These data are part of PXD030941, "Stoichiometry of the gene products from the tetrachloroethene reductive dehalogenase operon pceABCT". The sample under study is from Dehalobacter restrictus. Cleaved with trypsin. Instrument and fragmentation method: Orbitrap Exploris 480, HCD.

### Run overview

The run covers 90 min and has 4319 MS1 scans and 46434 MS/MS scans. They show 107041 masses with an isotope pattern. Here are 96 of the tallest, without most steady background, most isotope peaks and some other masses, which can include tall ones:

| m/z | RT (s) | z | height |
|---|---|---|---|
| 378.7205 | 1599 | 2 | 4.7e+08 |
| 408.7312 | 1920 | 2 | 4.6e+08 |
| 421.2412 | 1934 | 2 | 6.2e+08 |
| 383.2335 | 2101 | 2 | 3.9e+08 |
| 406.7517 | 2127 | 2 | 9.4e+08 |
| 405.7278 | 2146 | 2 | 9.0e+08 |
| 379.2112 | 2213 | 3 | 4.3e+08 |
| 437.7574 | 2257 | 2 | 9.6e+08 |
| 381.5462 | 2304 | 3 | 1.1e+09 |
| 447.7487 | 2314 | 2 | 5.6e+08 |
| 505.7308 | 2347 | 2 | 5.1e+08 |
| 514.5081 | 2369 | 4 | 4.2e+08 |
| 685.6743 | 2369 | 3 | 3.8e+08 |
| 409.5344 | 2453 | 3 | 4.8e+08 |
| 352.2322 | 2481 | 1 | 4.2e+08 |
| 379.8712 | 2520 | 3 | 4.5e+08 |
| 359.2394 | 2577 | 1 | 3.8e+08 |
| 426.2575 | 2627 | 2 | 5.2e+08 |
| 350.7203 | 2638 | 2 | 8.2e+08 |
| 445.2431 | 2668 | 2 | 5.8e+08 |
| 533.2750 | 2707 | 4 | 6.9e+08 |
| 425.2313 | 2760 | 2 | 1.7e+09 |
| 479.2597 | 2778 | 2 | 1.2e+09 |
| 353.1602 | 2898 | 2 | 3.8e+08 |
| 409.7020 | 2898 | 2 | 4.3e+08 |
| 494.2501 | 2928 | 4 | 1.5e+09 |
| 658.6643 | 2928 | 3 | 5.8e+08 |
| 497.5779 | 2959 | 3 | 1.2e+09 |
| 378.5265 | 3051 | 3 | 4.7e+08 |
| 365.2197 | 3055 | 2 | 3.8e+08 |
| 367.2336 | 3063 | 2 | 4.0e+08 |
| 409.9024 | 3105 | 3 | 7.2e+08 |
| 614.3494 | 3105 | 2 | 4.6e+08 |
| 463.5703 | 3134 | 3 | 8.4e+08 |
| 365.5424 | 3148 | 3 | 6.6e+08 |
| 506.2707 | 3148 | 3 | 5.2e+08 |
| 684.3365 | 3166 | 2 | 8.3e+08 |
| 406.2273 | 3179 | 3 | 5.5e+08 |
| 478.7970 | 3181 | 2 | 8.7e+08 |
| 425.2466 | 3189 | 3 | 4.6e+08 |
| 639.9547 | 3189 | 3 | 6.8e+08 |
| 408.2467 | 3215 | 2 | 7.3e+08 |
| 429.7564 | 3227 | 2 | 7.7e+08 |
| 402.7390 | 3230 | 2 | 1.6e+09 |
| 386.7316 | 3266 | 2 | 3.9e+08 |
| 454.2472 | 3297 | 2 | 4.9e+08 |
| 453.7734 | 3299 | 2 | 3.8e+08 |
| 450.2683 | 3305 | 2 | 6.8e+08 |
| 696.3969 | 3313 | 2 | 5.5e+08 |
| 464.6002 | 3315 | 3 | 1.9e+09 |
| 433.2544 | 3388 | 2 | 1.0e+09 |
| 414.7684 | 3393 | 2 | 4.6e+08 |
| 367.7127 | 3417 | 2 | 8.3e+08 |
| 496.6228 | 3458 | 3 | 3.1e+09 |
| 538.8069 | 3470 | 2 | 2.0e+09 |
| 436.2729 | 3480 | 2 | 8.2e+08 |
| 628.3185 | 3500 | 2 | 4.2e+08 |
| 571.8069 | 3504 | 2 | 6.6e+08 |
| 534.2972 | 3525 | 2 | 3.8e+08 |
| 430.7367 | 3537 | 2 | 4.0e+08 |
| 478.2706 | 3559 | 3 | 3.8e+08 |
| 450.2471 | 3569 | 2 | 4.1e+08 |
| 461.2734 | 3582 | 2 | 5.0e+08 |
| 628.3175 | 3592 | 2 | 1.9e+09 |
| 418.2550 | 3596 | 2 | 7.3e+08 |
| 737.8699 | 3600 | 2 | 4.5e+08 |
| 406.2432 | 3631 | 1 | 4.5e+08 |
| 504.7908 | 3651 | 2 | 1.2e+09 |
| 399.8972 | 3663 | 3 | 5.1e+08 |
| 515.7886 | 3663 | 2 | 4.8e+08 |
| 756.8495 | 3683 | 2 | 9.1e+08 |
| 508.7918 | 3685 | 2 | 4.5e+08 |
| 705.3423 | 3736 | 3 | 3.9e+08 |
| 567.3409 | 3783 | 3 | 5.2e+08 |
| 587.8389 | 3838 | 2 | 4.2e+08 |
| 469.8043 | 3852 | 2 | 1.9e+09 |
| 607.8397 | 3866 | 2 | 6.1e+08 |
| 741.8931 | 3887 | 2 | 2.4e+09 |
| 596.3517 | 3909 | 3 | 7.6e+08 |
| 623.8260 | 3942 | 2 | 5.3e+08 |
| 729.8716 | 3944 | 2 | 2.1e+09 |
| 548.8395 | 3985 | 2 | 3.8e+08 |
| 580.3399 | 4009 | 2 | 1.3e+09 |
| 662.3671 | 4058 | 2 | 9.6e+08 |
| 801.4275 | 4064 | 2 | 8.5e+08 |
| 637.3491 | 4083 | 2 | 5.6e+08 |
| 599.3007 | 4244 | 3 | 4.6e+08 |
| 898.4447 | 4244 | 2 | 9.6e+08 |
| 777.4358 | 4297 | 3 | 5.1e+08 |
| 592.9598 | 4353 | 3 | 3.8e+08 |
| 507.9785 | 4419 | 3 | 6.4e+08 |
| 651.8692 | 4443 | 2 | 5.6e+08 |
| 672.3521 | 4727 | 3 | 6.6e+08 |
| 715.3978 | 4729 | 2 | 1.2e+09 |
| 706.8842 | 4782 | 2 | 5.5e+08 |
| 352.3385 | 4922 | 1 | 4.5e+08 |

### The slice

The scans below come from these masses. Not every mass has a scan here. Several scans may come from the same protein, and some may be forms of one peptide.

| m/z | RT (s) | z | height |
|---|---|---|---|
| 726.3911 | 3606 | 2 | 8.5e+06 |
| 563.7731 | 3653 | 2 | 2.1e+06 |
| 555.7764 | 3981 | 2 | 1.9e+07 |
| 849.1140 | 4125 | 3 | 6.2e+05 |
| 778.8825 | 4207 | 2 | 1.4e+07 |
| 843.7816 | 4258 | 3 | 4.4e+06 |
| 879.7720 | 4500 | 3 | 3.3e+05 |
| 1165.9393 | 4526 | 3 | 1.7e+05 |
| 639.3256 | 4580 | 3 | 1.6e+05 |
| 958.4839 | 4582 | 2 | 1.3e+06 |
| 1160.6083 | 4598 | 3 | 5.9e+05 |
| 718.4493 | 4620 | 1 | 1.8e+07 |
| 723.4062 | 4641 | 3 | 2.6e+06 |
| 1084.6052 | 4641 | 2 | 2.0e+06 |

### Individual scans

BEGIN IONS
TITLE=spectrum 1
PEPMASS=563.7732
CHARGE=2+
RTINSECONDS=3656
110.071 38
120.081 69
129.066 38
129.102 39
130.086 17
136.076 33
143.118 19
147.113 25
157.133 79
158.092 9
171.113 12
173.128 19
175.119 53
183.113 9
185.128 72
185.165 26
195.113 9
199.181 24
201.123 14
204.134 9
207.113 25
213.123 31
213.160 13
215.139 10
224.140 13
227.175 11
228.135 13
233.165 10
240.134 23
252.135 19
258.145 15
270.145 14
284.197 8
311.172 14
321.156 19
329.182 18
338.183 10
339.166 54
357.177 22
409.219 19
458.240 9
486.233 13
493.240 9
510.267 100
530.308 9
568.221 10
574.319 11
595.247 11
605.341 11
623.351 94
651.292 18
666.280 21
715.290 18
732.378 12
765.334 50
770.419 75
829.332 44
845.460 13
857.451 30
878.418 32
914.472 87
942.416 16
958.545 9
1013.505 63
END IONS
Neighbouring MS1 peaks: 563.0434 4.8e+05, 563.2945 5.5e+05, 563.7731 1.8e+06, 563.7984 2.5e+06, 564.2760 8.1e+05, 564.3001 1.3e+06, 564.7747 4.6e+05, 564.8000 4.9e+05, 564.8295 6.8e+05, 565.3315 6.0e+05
Annotated peaks: 175.12 [y1+ +R], 568.22 [y4+ +M[+15.9949]MD], 715.29 [y5+ +F], 829.33 [y6+ +N], 942.42 [y7+ +I], 185.13 [b2+ +AL], 158.09 [y1-NH3+], 651.29 [y5-CH4SO+], 765.33 [y6-CH4SO+], 878.42 [y7-CH4SO+], 157.13 [a2+], 120.08 [immonium F]
Ranked matches:
* ALINFM[+15.9949]MDR (prob. 60%)
* ALINFMM[+15.9949]DR (prob. 35%)
The fragments leave the site open.
Protein: Serine--tRNA ligase (serS, A0A857DFW0)

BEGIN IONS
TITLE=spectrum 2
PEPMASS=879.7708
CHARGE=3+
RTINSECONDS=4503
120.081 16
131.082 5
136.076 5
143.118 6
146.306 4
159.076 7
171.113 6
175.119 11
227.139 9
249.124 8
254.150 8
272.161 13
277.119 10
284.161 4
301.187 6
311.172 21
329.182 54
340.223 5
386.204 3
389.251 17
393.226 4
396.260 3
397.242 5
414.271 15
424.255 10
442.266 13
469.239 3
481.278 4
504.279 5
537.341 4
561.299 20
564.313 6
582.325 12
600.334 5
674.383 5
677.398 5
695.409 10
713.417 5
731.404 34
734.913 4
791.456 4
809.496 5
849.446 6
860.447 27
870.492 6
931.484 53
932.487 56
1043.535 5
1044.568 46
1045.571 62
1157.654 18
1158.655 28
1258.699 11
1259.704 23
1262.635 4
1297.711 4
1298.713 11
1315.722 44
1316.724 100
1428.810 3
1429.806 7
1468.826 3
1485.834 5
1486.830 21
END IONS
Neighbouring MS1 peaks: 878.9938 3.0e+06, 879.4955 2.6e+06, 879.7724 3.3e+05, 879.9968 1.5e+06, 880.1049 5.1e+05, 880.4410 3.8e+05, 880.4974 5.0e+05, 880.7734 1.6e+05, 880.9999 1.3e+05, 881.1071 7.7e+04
Annotated peaks: 175.12 [y1+ +R], 393.23 [y3+ +FA], 311.17 [y5++ +LD], 849.45 [y7+ +DI], 1262.64 [y11+], 1043.54 [y18++], 277.12 [b2+ +FE], 249.12 [a2+], 120.08 [immonium F], 136.08 [immonium Y]
Ranked matches:
* FEFQPLAHYELGENLDILDFAR (prob. 90%)
Protein: Serine--tRNA ligase (serS, A0A857DFW0)
Looks chimeric with: SAIGIGTLLAEGIGDTIR, charge 2, m/z 878.99; its peaks: 159.08 [b2+], 272.16 [b3+], 329.18 [b4+], 389.25 [y3+], 442.27 [b5+], 504.28 [y4+], 561.30 [y5+], 600.33 [b7+], 674.38 [y6+], 713.42 [b8+], 731.40 [y7+], 860.45 [y8+], 931.48 [y9+], 1044.57 [y10+], 1157.65 [y11+], 1258.70 [y12+], 1315.72 [y13+], 1428.81 [y14+], 1485.83 [y15+]

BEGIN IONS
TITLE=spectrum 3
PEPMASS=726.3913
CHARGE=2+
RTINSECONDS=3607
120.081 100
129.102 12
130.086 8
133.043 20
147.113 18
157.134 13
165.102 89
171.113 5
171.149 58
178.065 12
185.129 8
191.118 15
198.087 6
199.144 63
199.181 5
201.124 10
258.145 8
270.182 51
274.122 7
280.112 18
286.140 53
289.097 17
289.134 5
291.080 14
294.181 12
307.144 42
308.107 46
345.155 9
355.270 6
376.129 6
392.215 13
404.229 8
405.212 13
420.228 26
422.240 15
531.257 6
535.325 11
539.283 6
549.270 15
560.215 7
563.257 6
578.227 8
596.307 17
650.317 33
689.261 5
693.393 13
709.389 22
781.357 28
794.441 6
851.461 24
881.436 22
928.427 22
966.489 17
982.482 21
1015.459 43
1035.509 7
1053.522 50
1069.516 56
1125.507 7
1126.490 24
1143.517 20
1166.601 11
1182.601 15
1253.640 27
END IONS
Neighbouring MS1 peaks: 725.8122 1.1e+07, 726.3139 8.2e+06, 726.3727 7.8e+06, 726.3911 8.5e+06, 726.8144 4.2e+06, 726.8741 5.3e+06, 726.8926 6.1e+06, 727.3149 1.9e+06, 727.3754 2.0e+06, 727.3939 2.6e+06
Annotated peaks: 147.11 [y1+ +K], 392.22 [y4+ +SSA], 539.28 [y5+ +F], 596.31 [y6+ +G], 709.39 [y7+ +L], 881.44 [y9+ +GD], 982.48 [y10+ +T], 1069.52 [y11+ +S], 1182.60 [y12+ +L], 1253.64 [y13+ +A], 199.14 [b2+ +VV], 270.18 [b3+ +A], 129.10 [y1-H2O+], 130.09 [y1-NH3+], 201.12 [y2-NH3+], 171.15 [a2+], 286.14 [internal GDL], 405.21 [internal LGFS], 120.08 [immonium F]
Ranked matches:
* VVALSTGDLGFSSAK (prob. 99%)
Protein: Serine--tRNA ligase (serS, A0A857DFW0)
Looks chimeric with: FC[+57.0215]QSFMTELC[+57.0215]K, charge 2, m/z 725.81; its peaks: 307.14 [y2+], 308.11 [b2+], 420.23 [y3+], 549.27 [y4+], 650.32 [y5+], 781.36 [y6+], 928.43 [y7+], 1015.46 [y8+], 1143.52 [y9+]

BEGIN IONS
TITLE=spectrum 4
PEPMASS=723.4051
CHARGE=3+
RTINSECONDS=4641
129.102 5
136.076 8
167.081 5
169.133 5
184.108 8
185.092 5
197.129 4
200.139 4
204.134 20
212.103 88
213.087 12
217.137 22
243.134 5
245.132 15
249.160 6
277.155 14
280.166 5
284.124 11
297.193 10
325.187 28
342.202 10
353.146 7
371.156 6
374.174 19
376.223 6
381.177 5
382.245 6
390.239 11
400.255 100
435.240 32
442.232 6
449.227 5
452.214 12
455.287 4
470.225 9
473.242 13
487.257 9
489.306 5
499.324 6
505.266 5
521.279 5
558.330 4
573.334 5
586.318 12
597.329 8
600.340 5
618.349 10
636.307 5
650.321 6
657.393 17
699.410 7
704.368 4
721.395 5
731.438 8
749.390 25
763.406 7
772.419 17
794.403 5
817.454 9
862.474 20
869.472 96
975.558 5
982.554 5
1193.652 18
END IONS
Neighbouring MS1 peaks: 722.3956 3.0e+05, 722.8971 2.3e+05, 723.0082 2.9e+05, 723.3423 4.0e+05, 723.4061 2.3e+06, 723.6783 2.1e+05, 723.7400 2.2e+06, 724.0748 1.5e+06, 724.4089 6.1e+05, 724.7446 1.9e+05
Annotated peaks: 204.13 [y2+ +GK], 400.26 [y4+ +PV], 499.32 [y5+ +V], 657.39 [y7+ +AS], 772.42 [y8+ +D], 869.47 [y9+ +P], 435.24 [y9++], 982.55 [y10+ +I], 1193.65 [y12+ +PN], 597.33 [y12++], 245.13 [b2+ +ML], 374.17 [b3+ +E], 473.24 [b4+ +V], 749.39 [b6+ +LY], 862.47 [b7+ +L], 975.56 [b8+ +I], 129.10 [y1-H2O+], 382.25 [y4-H2O+], 217.14 [a2+], 721.40 [a6+], 169.13 [internal VP-CO], 184.11 [internal PN-CO], 185.09 [internal PD-CO], 197.13 [internal VP], 212.10 [internal PN], 213.09 [internal PD], 243.13 [internal LE], 249.16 [internal LY-CO], 277.16 [internal LY], 284.12 [internal PDA], 325.19 [internal IPN], 342.20 [internal LEV], 371.16 [internal PDAS], 376.22 [internal VLY], 390.24 [internal LYL], 455.29 [internal LEVL], 470.23 [internal PDASV], 489.31 [internal VLYL], 505.27 [internal EVLY], 136.08 [immonium Y]
Ranked matches:
* MLEVLYLIPNIPDASVPVGK (prob. 99%)
Protein: Serine--tRNA ligase (serS, A0A857DFW0)

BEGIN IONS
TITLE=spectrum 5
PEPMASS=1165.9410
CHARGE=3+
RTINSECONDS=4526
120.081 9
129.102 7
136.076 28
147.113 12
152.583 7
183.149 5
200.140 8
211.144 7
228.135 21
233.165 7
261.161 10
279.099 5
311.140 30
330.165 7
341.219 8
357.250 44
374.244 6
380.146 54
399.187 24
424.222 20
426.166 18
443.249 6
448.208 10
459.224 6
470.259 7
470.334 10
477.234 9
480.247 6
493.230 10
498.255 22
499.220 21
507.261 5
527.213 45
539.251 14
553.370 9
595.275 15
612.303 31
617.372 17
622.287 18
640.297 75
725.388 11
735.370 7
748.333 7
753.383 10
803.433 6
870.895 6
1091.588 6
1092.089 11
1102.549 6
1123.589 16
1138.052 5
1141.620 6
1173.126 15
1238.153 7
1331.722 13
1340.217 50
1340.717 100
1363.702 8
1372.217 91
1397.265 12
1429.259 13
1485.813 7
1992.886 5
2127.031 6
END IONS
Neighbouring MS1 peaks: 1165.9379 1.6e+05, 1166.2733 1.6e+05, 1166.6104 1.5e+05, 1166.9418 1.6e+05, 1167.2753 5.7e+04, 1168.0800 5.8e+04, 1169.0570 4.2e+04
Annotated peaks: 147.11 [y1+ +K], 357.25 [y3+ +PI], 470.33 [y4+ +L], 617.37 [y5+ +M[+15.9949]], 803.43 [y7+ +AD], 1123.59 [y19++], 1173.13 [y20++ +V], 1372.22 [y24++], 380.15 [b3+ +TDY], 527.21 [b4+ +F], 640.30 [b5+ +L], 753.38 [b6+ +I], 129.10 [y1-H2O+], 553.37 [y5-CH4SO+], 1141.62 [y10-NH3+], 1091.59 [y19-CH4SO++], 1340.22 [y24-CH4SO++], 1363.70 [y24-NH3++], 622.29 [b5-H2O+], 735.37 [b6-H2O+], 499.22 [a4+], 612.30 [a5+], 725.39 [a6+], 183.15 [internal IP-CO], 200.14 [internal NI-CO], 211.14 [internal IP], 228.14 [internal NI], 233.17 [internal FL-CO], 261.16 [internal FL], 279.10 [internal DY], 311.14 [internal YF], 374.24 [internal FLI], 399.19 [internal PTAE], 424.22 [internal YFL], 426.17 [internal DYF], 498.26 [internal PTAEV], 539.25 [internal DYFL], 120.08 [immonium F], 136.08 [immonium Y], 1092.09 [y19-CH4SO++ isotope], 1340.72 [y24-CH4SO++ isotope]
Ranked matches:
* TDYFLIPTAEVPVTNIYRDEILEADM[+15.9949]LPIK (prob. 90%)
Protein: Serine--tRNA ligase (serS, A0A857DFW0)

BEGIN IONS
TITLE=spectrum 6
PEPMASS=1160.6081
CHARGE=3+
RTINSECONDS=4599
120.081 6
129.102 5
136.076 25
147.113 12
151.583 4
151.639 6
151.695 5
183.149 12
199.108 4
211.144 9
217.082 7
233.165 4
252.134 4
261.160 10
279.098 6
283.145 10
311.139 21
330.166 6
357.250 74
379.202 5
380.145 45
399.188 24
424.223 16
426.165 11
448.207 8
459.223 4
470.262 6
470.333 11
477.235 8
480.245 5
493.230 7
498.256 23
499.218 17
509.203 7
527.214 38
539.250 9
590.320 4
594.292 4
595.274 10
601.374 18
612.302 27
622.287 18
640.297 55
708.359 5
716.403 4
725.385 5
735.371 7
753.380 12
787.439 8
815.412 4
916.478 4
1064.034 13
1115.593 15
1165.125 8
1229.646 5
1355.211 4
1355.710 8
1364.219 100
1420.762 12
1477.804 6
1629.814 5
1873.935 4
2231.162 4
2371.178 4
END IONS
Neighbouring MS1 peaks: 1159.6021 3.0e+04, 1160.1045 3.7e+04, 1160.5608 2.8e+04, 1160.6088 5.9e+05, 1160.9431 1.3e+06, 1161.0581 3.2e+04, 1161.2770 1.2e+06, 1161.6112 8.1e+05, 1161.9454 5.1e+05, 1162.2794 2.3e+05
Relative to scan 5, the neutral mass is about 16.00 Da lighter. Shared peaks include scan 5's b3+, b4+, b5+, b6+, y1+, y3+ and y4+. Shifted by that mass, divided by the ion's charge: scan 5's y5+ to 601.37, y7+ to 787.44, y19++ to 1115.59, y20++ to 1165.13, y24++ to 1364.22.
Annotated peaks: 147.11 [y1+ +K], 357.25 [y3+ +PI], 470.33 [y4+ +L], 601.37 [y5+ +M], 716.40 [y6+ +D], 787.44 [y7+ +A], 916.48 [y8+ +E], 1115.59 [y19++], 1165.13 [y20++ +V], 1229.65 [y21++ +E], 1364.22 [y24++ +PTA], 1420.76 [y25++ +I], 217.08 [b2+ +TD], 380.15 [b3+ +Y], 527.21 [b4+ +F], 640.30 [b5+ +L], 753.38 [b6+ +I], 129.10 [y1-H2O+], 1355.21 [y24-H2O++], 1355.71 [y24-NH3++], 509.20 [b4-H2O+], 622.29 [b5-H2O+], 735.37 [b6-H2O+], 499.22 [a4+], 612.30 [a5+], 725.39 [a6+], 183.15 [internal IP-CO], 199.11 [internal PT], 211.14 [internal IP], 233.17 [internal FL-CO], 261.16 [internal FL], 279.10 [internal DY], 283.15 [internal YF-CO], 311.14 [internal YF], 399.19 [internal PTAE], 424.22 [internal YFL], 426.17 [internal DYF], 498.26 [internal PTAEV], 539.25 [internal DYFL], 120.08 [immonium F], 136.08 [immonium Y]
Ranked matches:
* TDYFLIPTAEVPVTNIYRDEILEADMLPIK (prob. 99%)
Protein: Serine--tRNA ligase (serS, A0A857DFW0)

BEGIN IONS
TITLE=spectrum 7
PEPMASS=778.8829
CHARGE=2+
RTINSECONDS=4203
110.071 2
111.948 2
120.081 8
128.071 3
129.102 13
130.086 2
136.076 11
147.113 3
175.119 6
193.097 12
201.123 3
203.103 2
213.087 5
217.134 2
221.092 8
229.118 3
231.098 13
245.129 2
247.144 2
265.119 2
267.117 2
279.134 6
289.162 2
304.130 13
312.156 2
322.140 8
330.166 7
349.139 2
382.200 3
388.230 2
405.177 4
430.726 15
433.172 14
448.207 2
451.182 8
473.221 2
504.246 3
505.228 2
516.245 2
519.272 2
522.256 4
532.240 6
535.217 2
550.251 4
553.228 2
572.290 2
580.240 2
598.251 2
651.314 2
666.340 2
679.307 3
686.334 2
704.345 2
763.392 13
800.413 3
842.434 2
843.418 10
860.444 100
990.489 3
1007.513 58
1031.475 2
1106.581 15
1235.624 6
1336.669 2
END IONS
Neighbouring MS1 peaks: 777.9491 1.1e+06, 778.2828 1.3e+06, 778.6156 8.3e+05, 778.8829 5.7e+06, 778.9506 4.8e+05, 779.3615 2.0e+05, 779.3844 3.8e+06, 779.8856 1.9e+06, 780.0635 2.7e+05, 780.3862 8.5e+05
Annotated peaks: 175.12 [y1+ +R], 289.16 [y2+ +N], 388.23 [y3+ +V], 519.27 [y4+ +M], 666.34 [y5+ +F], 763.39 [y6+ +P], 382.20 [y6++], 860.44 [y7+ +P], 430.73 [y7++], 1007.51 [y8+ +F], 1106.58 [y9+ +V], 1235.62 [y10+ +E], 1336.67 [y11+ +T], 221.09 [b2+ +GY], 322.14 [b3+ +T], 451.18 [b4+ +E], 550.25 [b5+ +V], 843.42 [y7-NH3+], 990.49 [y8-NH3+], 304.13 [b3-H2O+], 433.17 [b4-H2O+], 532.24 [b5-H2O+], 679.31 [b6-H2O+], 193.10 [a2+], 522.26 [a5+], 201.12 [internal EV-CO], 203.10 [internal TE-CO], 213.09 [internal TE-H2O], 217.13 [internal FP-CO], 229.12 [internal EV], 231.10 [internal TE], 245.13 [internal FP], 247.14 [internal VF], 265.12 [internal YT], 312.16 [internal TEV-H2O], 330.17 [internal TEV], 473.22 [internal PPFM], 572.29 [internal PPFMV], 686.33 [internal PPFMVN], 120.08 [immonium F], 136.08 [immonium Y]
Ranked matches:
* GYTEVFPPFMVNR (prob. 99%)
Protein: Serine--tRNA ligase (serS, A0A857DFW0)

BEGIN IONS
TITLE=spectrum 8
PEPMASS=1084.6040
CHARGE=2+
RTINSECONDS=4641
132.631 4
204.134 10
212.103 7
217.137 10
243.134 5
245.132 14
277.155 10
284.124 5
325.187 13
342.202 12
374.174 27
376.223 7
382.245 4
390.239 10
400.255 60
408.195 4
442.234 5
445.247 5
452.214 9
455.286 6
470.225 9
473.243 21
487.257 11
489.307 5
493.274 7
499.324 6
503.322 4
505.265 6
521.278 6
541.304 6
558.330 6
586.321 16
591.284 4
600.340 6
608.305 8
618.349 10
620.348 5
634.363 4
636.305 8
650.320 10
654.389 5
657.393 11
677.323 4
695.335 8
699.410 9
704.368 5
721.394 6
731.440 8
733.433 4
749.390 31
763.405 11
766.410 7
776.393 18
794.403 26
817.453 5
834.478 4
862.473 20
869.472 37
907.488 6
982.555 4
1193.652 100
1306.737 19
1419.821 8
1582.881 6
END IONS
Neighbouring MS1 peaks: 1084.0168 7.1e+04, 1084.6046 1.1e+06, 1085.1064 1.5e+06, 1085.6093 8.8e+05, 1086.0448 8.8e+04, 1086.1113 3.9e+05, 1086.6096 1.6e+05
Same neutral mass as scan 4, at another charge and at about the same time. The peaks in common include that scan's b7+, y2+, y4+, y5+, y7+, y9+, y10+ and y12+.
Annotated peaks: 204.13 [y2+ +GK], 400.26 [y4+ +PV], 499.32 [y5+ +V], 657.39 [y7+ +AS], 869.47 [y9+ +PD], 982.56 [y10+ +I], 1193.65 [y12+ +PN], 1306.74 [y13+ +I], 1419.82 [y14+ +L], 245.13 [b2+ +ML], 374.17 [b3+ +E], 473.24 [b4+ +V], 586.32 [b5+ +L], 749.39 [b6+ +Y], 862.47 [b7+ +L], 382.25 [y4-H2O+], 217.14 [a2+], 445.25 [a4+], 558.33 [a5+], 721.39 [a6+], 834.48 [a7+], 212.10 [internal PN], 243.13 [internal LE], 277.16 [internal LY], 284.12 [internal PDA], 325.19 [internal IPN], 342.20 [internal LEV], 376.22 [internal VLY], 390.24 [internal LYL], 455.29 [internal LEVL], 470.23 [internal PDASV], 489.31 [internal VLYL], 503.32 [internal LYLI], 505.27 [internal EVLY], 608.31 [internal PNIPDA]
Ranked matches:
* MLEVLYLIPNIPDASVPVGK (prob. 99%)
Protein: Serine--tRNA ligase (serS, A0A857DFW0)

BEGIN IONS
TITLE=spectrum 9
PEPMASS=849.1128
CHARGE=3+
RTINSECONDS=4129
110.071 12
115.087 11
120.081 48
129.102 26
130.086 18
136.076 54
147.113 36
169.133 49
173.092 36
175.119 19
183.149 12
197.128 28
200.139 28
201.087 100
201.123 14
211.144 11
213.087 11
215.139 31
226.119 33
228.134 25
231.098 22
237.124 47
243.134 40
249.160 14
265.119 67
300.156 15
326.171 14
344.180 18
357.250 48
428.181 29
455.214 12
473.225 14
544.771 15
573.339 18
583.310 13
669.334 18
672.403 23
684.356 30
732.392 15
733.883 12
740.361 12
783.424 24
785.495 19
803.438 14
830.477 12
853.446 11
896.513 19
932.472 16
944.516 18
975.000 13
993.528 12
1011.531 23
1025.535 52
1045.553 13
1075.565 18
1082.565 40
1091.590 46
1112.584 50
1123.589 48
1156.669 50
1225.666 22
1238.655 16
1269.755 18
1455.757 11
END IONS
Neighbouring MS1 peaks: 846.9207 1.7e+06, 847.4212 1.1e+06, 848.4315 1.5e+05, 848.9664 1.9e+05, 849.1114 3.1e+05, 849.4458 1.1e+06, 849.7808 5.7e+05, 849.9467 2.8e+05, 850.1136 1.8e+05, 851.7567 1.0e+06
Compared with scan 5, this peptide measures about 950.48 Da lighter. Recurring here: that scan's y1+, y3+, y7+ and y19++.
Annotated peaks: 147.11 [y1+ +K], 357.25 [y3+ +PI], 732.39 [y6+ +DM[+15.9949]L], 803.44 [y7+ +A], 932.47 [y8+ +E], 1045.55 [y9+ +L], 975.00 [y16++], 1025.54 [y17++ +T], 1123.59 [y19++ +PV], 201.09 [b2+ +AE], 300.16 [b3+ +V], 129.10 [y1-H2O+], 130.09 [y1-NH3+], 993.53 [y17-CH4SO++], 1091.59 [y19-CH4SO++], 173.09 [a2+], 326.17 [internal EVP], 136.08 [immonium Y]
Ranked matches:
* AEVPVTNIYRDEILEADM[+15.9949]LPIK (prob. 90%)
Protein: Serine--tRNA ligase (serS, A0A857DFW0)

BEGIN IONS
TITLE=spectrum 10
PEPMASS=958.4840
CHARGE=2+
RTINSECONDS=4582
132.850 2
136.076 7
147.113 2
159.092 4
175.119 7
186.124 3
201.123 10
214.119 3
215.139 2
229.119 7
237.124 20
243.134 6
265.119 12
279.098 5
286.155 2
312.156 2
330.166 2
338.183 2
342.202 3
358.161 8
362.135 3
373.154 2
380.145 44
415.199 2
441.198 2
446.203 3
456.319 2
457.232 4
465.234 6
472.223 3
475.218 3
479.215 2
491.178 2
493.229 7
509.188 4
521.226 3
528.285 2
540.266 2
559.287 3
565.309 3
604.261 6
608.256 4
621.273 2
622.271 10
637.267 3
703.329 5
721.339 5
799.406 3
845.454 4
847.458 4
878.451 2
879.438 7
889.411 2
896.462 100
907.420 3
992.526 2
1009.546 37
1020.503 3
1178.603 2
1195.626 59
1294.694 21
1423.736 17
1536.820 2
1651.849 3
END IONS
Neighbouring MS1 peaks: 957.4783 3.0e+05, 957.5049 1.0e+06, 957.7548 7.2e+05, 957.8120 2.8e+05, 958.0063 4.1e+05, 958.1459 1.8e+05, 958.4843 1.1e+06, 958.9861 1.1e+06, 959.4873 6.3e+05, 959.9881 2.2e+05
Annotated peaks: 175.12 [y1+ +R], 338.18 [y2+ +Y], 565.31 [y4+ +NL], 799.41 [y6+ +SF], 896.46 [y7+ +P], 1009.55 [y8+ +L], 1195.63 [y9+ +W], 1294.69 [y10+ +V], 1423.74 [y11+ +E], 1536.82 [y12+ +I], 1651.85 [y13+ +D], 265.12 [b2+ +TY], 380.15 [b3+ +D], 493.23 [b4+ +I], 622.27 [b5+ +E], 721.34 [b6+ +V], 907.42 [b7+ +W], 1020.50 [b8+ +L], 878.45 [y7-H2O+], 879.44 [y7-NH3+], 992.53 [y8-NH3+], 1178.60 [y9-NH3+], 362.14 [b3-H2O+], 475.22 [b4-H2O+], 604.26 [b5-H2O+], 703.33 [b6-H2O+], 889.41 [b7-H2O+], 237.12 [a2+], 465.23 [a4+], 201.12 [internal DI-CO], 215.14 [internal IE-CO], 229.12 [internal DI], 243.13 [internal IE], 279.10 [internal YD], 286.16 [internal VW], 342.20 [internal IEV], 358.16 [internal DIE], 415.20 [internal EVW], 446.20 [internal PSFN], 457.23 [internal DIEV], 521.23 [internal YDIE], 528.29 [internal IEVW], 559.29 [internal PSFNL], 136.08 [immonium Y], 159.09 [immonium W]
Ranked matches:
* TYDIEVWLPSFNLYR (prob. 99%)
Protein: Serine--tRNA ligase (serS, A0A857DFW0)

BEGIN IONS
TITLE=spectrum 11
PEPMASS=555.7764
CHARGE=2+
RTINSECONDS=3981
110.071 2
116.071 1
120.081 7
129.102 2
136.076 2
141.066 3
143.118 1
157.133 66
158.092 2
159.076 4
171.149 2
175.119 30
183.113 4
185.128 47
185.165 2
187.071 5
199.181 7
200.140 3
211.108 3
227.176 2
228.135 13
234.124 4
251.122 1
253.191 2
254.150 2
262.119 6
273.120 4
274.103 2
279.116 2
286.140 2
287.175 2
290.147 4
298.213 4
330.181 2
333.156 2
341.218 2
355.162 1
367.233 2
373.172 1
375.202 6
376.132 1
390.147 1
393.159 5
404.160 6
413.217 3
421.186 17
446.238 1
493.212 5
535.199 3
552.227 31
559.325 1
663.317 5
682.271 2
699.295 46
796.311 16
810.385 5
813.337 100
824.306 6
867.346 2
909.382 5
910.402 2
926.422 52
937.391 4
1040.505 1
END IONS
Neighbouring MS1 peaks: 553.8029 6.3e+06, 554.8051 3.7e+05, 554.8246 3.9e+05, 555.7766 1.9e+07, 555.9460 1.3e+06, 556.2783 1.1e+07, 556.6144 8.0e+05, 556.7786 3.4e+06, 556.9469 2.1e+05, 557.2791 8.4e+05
Annotated peaks: 175.12 [y1+ +R], 290.15 [y2+ +D], 421.19 [y3+ +M], 552.23 [y4+ +M], 699.30 [y5+ +F], 813.34 [y6+ +N], 926.42 [y7+ +I], 185.13 [b2+ +AL], 298.21 [b3+ +I], 559.33 [b5+ +NF], 158.09 [y1-NH3+], 273.12 [y2-NH3+], 404.16 [y3-NH3+], 535.20 [y4-NH3+], 682.27 [y5-NH3+], 796.31 [y6-NH3+], 157.13 [a2+], 199.18 [internal LI-CO], 200.14 [internal IN-CO], 227.18 [internal LI], 228.14 [internal IN], 234.12 [internal NF-CO], 251.12 [internal FM-CO], 262.12 [internal NF], 279.12 [internal FM], 341.22 [internal LIN], 375.20 [internal INF], 393.16 [internal NFM], 120.08 [immonium F]
Ranked matches:
* ALINFMMDR (prob. 99%)
Protein: Serine--tRNA ligase (serS, A0A857DFW0)

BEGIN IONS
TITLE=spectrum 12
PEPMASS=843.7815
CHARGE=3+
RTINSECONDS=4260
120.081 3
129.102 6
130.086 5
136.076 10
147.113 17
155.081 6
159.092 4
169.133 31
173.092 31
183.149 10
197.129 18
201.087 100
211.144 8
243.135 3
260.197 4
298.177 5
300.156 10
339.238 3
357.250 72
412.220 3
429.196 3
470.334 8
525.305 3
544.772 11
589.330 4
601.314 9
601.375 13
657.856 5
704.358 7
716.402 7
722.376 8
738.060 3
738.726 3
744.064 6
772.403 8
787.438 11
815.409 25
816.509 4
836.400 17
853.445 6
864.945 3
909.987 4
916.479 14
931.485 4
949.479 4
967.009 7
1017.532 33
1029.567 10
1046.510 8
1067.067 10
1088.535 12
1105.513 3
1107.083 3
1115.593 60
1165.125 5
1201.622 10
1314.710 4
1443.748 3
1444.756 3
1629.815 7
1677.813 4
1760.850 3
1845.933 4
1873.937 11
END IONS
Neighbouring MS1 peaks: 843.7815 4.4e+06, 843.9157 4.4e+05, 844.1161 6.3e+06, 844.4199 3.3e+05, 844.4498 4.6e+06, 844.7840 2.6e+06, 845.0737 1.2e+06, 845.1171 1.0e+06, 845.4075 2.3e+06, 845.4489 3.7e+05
Against scan 9, the neutral mass is about 15.99 Da lighter. The peaks in common include scan 9's b2+, b3+, y1+ and y3+. Shifted by that mass, divided by the ion's charge: scan 9's y6+ to 716.40, y7+ to 787.44, y8+ to 916.48, y9+ to 1029.57, y16++ to 967.01.
Annotated peaks: 147.11 [y1+ +K], 260.20 [y2+ +I], 357.25 [y3+ +P], 470.33 [y4+ +L], 601.38 [y5+ +M], 716.40 [y6+ +D], 787.44 [y7+ +A], 916.48 [y8+ +E], 1029.57 [y9+ +L], 853.45 [y14++], 909.99 [y15++ +I], 967.01 [y16++ +N], 1017.53 [y17++ +T], 1067.07 [y18++ +V], 1115.59 [y19++ +P], 744.06 [y19+++], 1165.13 [y20++ +V], 201.09 [b2+ +AE], 300.16 [b3+ +V], 129.10 [y1-H2O+], 130.09 [y1-NH3+], 339.24 [y3-H2O+], 1107.08 [y19-NH3++], 173.09 [a2+], 169.13 [internal VP-CO], 183.15 [internal LP-CO], 197.13 [internal VP], 211.14 [internal LP], 243.14 [internal EI], 298.18 [internal PVT], 412.22 [internal PVTN], 429.20 [internal LEAD], 525.31 [internal PVTNI], 136.08 [immonium Y]
Ranked matches:
* AEVPVTNIYRDEILEADMLPIK (prob. 99%)
Protein: Serine--tRNA ligase (serS, A0A857DFW0)

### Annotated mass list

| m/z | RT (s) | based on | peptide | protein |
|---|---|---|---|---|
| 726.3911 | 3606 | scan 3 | VVALSTGDLGFSSAK | serS |
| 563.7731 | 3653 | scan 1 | ALINFM[+15.9949]MDR (site uncertain) | serS |
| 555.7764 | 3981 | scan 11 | ALINFMMDR | serS |
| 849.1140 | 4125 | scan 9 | AEVPVTNIYRDEILEADM[+15.9949]LPIK | serS |
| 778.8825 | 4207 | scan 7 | GYTEVFPPFMVNR | serS |
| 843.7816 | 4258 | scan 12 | AEVPVTNIYRDEILEADMLPIK | serS |
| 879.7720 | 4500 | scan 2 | FEFQPLAHYELGENLDILDFAR | serS |
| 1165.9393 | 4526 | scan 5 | TDYFLIPTAEVPVTNIYRDEILEADM[+15.9949]LPIK | serS |
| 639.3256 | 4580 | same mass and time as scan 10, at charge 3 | TYDIEVWLPSFNLYR | serS |
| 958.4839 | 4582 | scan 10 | TYDIEVWLPSFNLYR | serS |
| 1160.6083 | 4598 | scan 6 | TDYFLIPTAEVPVTNIYRDEILEADMLPIK | serS |
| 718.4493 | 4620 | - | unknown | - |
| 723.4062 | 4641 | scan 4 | MLEVLYLIPNIPDASVPVGK | serS |
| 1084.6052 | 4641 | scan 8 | MLEVLYLIPNIPDASVPVGK | serS |

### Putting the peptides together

- Scans 1, 2, 3, 4, 5, 6, 7, 8, 9, 10, 11 and 12: 8 peptides of Serine--tRNA ligase (serS, A0A857DFW0). These scans cover residues 96-115, 132-153, 175-183, 188-200, 222-251 and 317-346 of its 421 residues.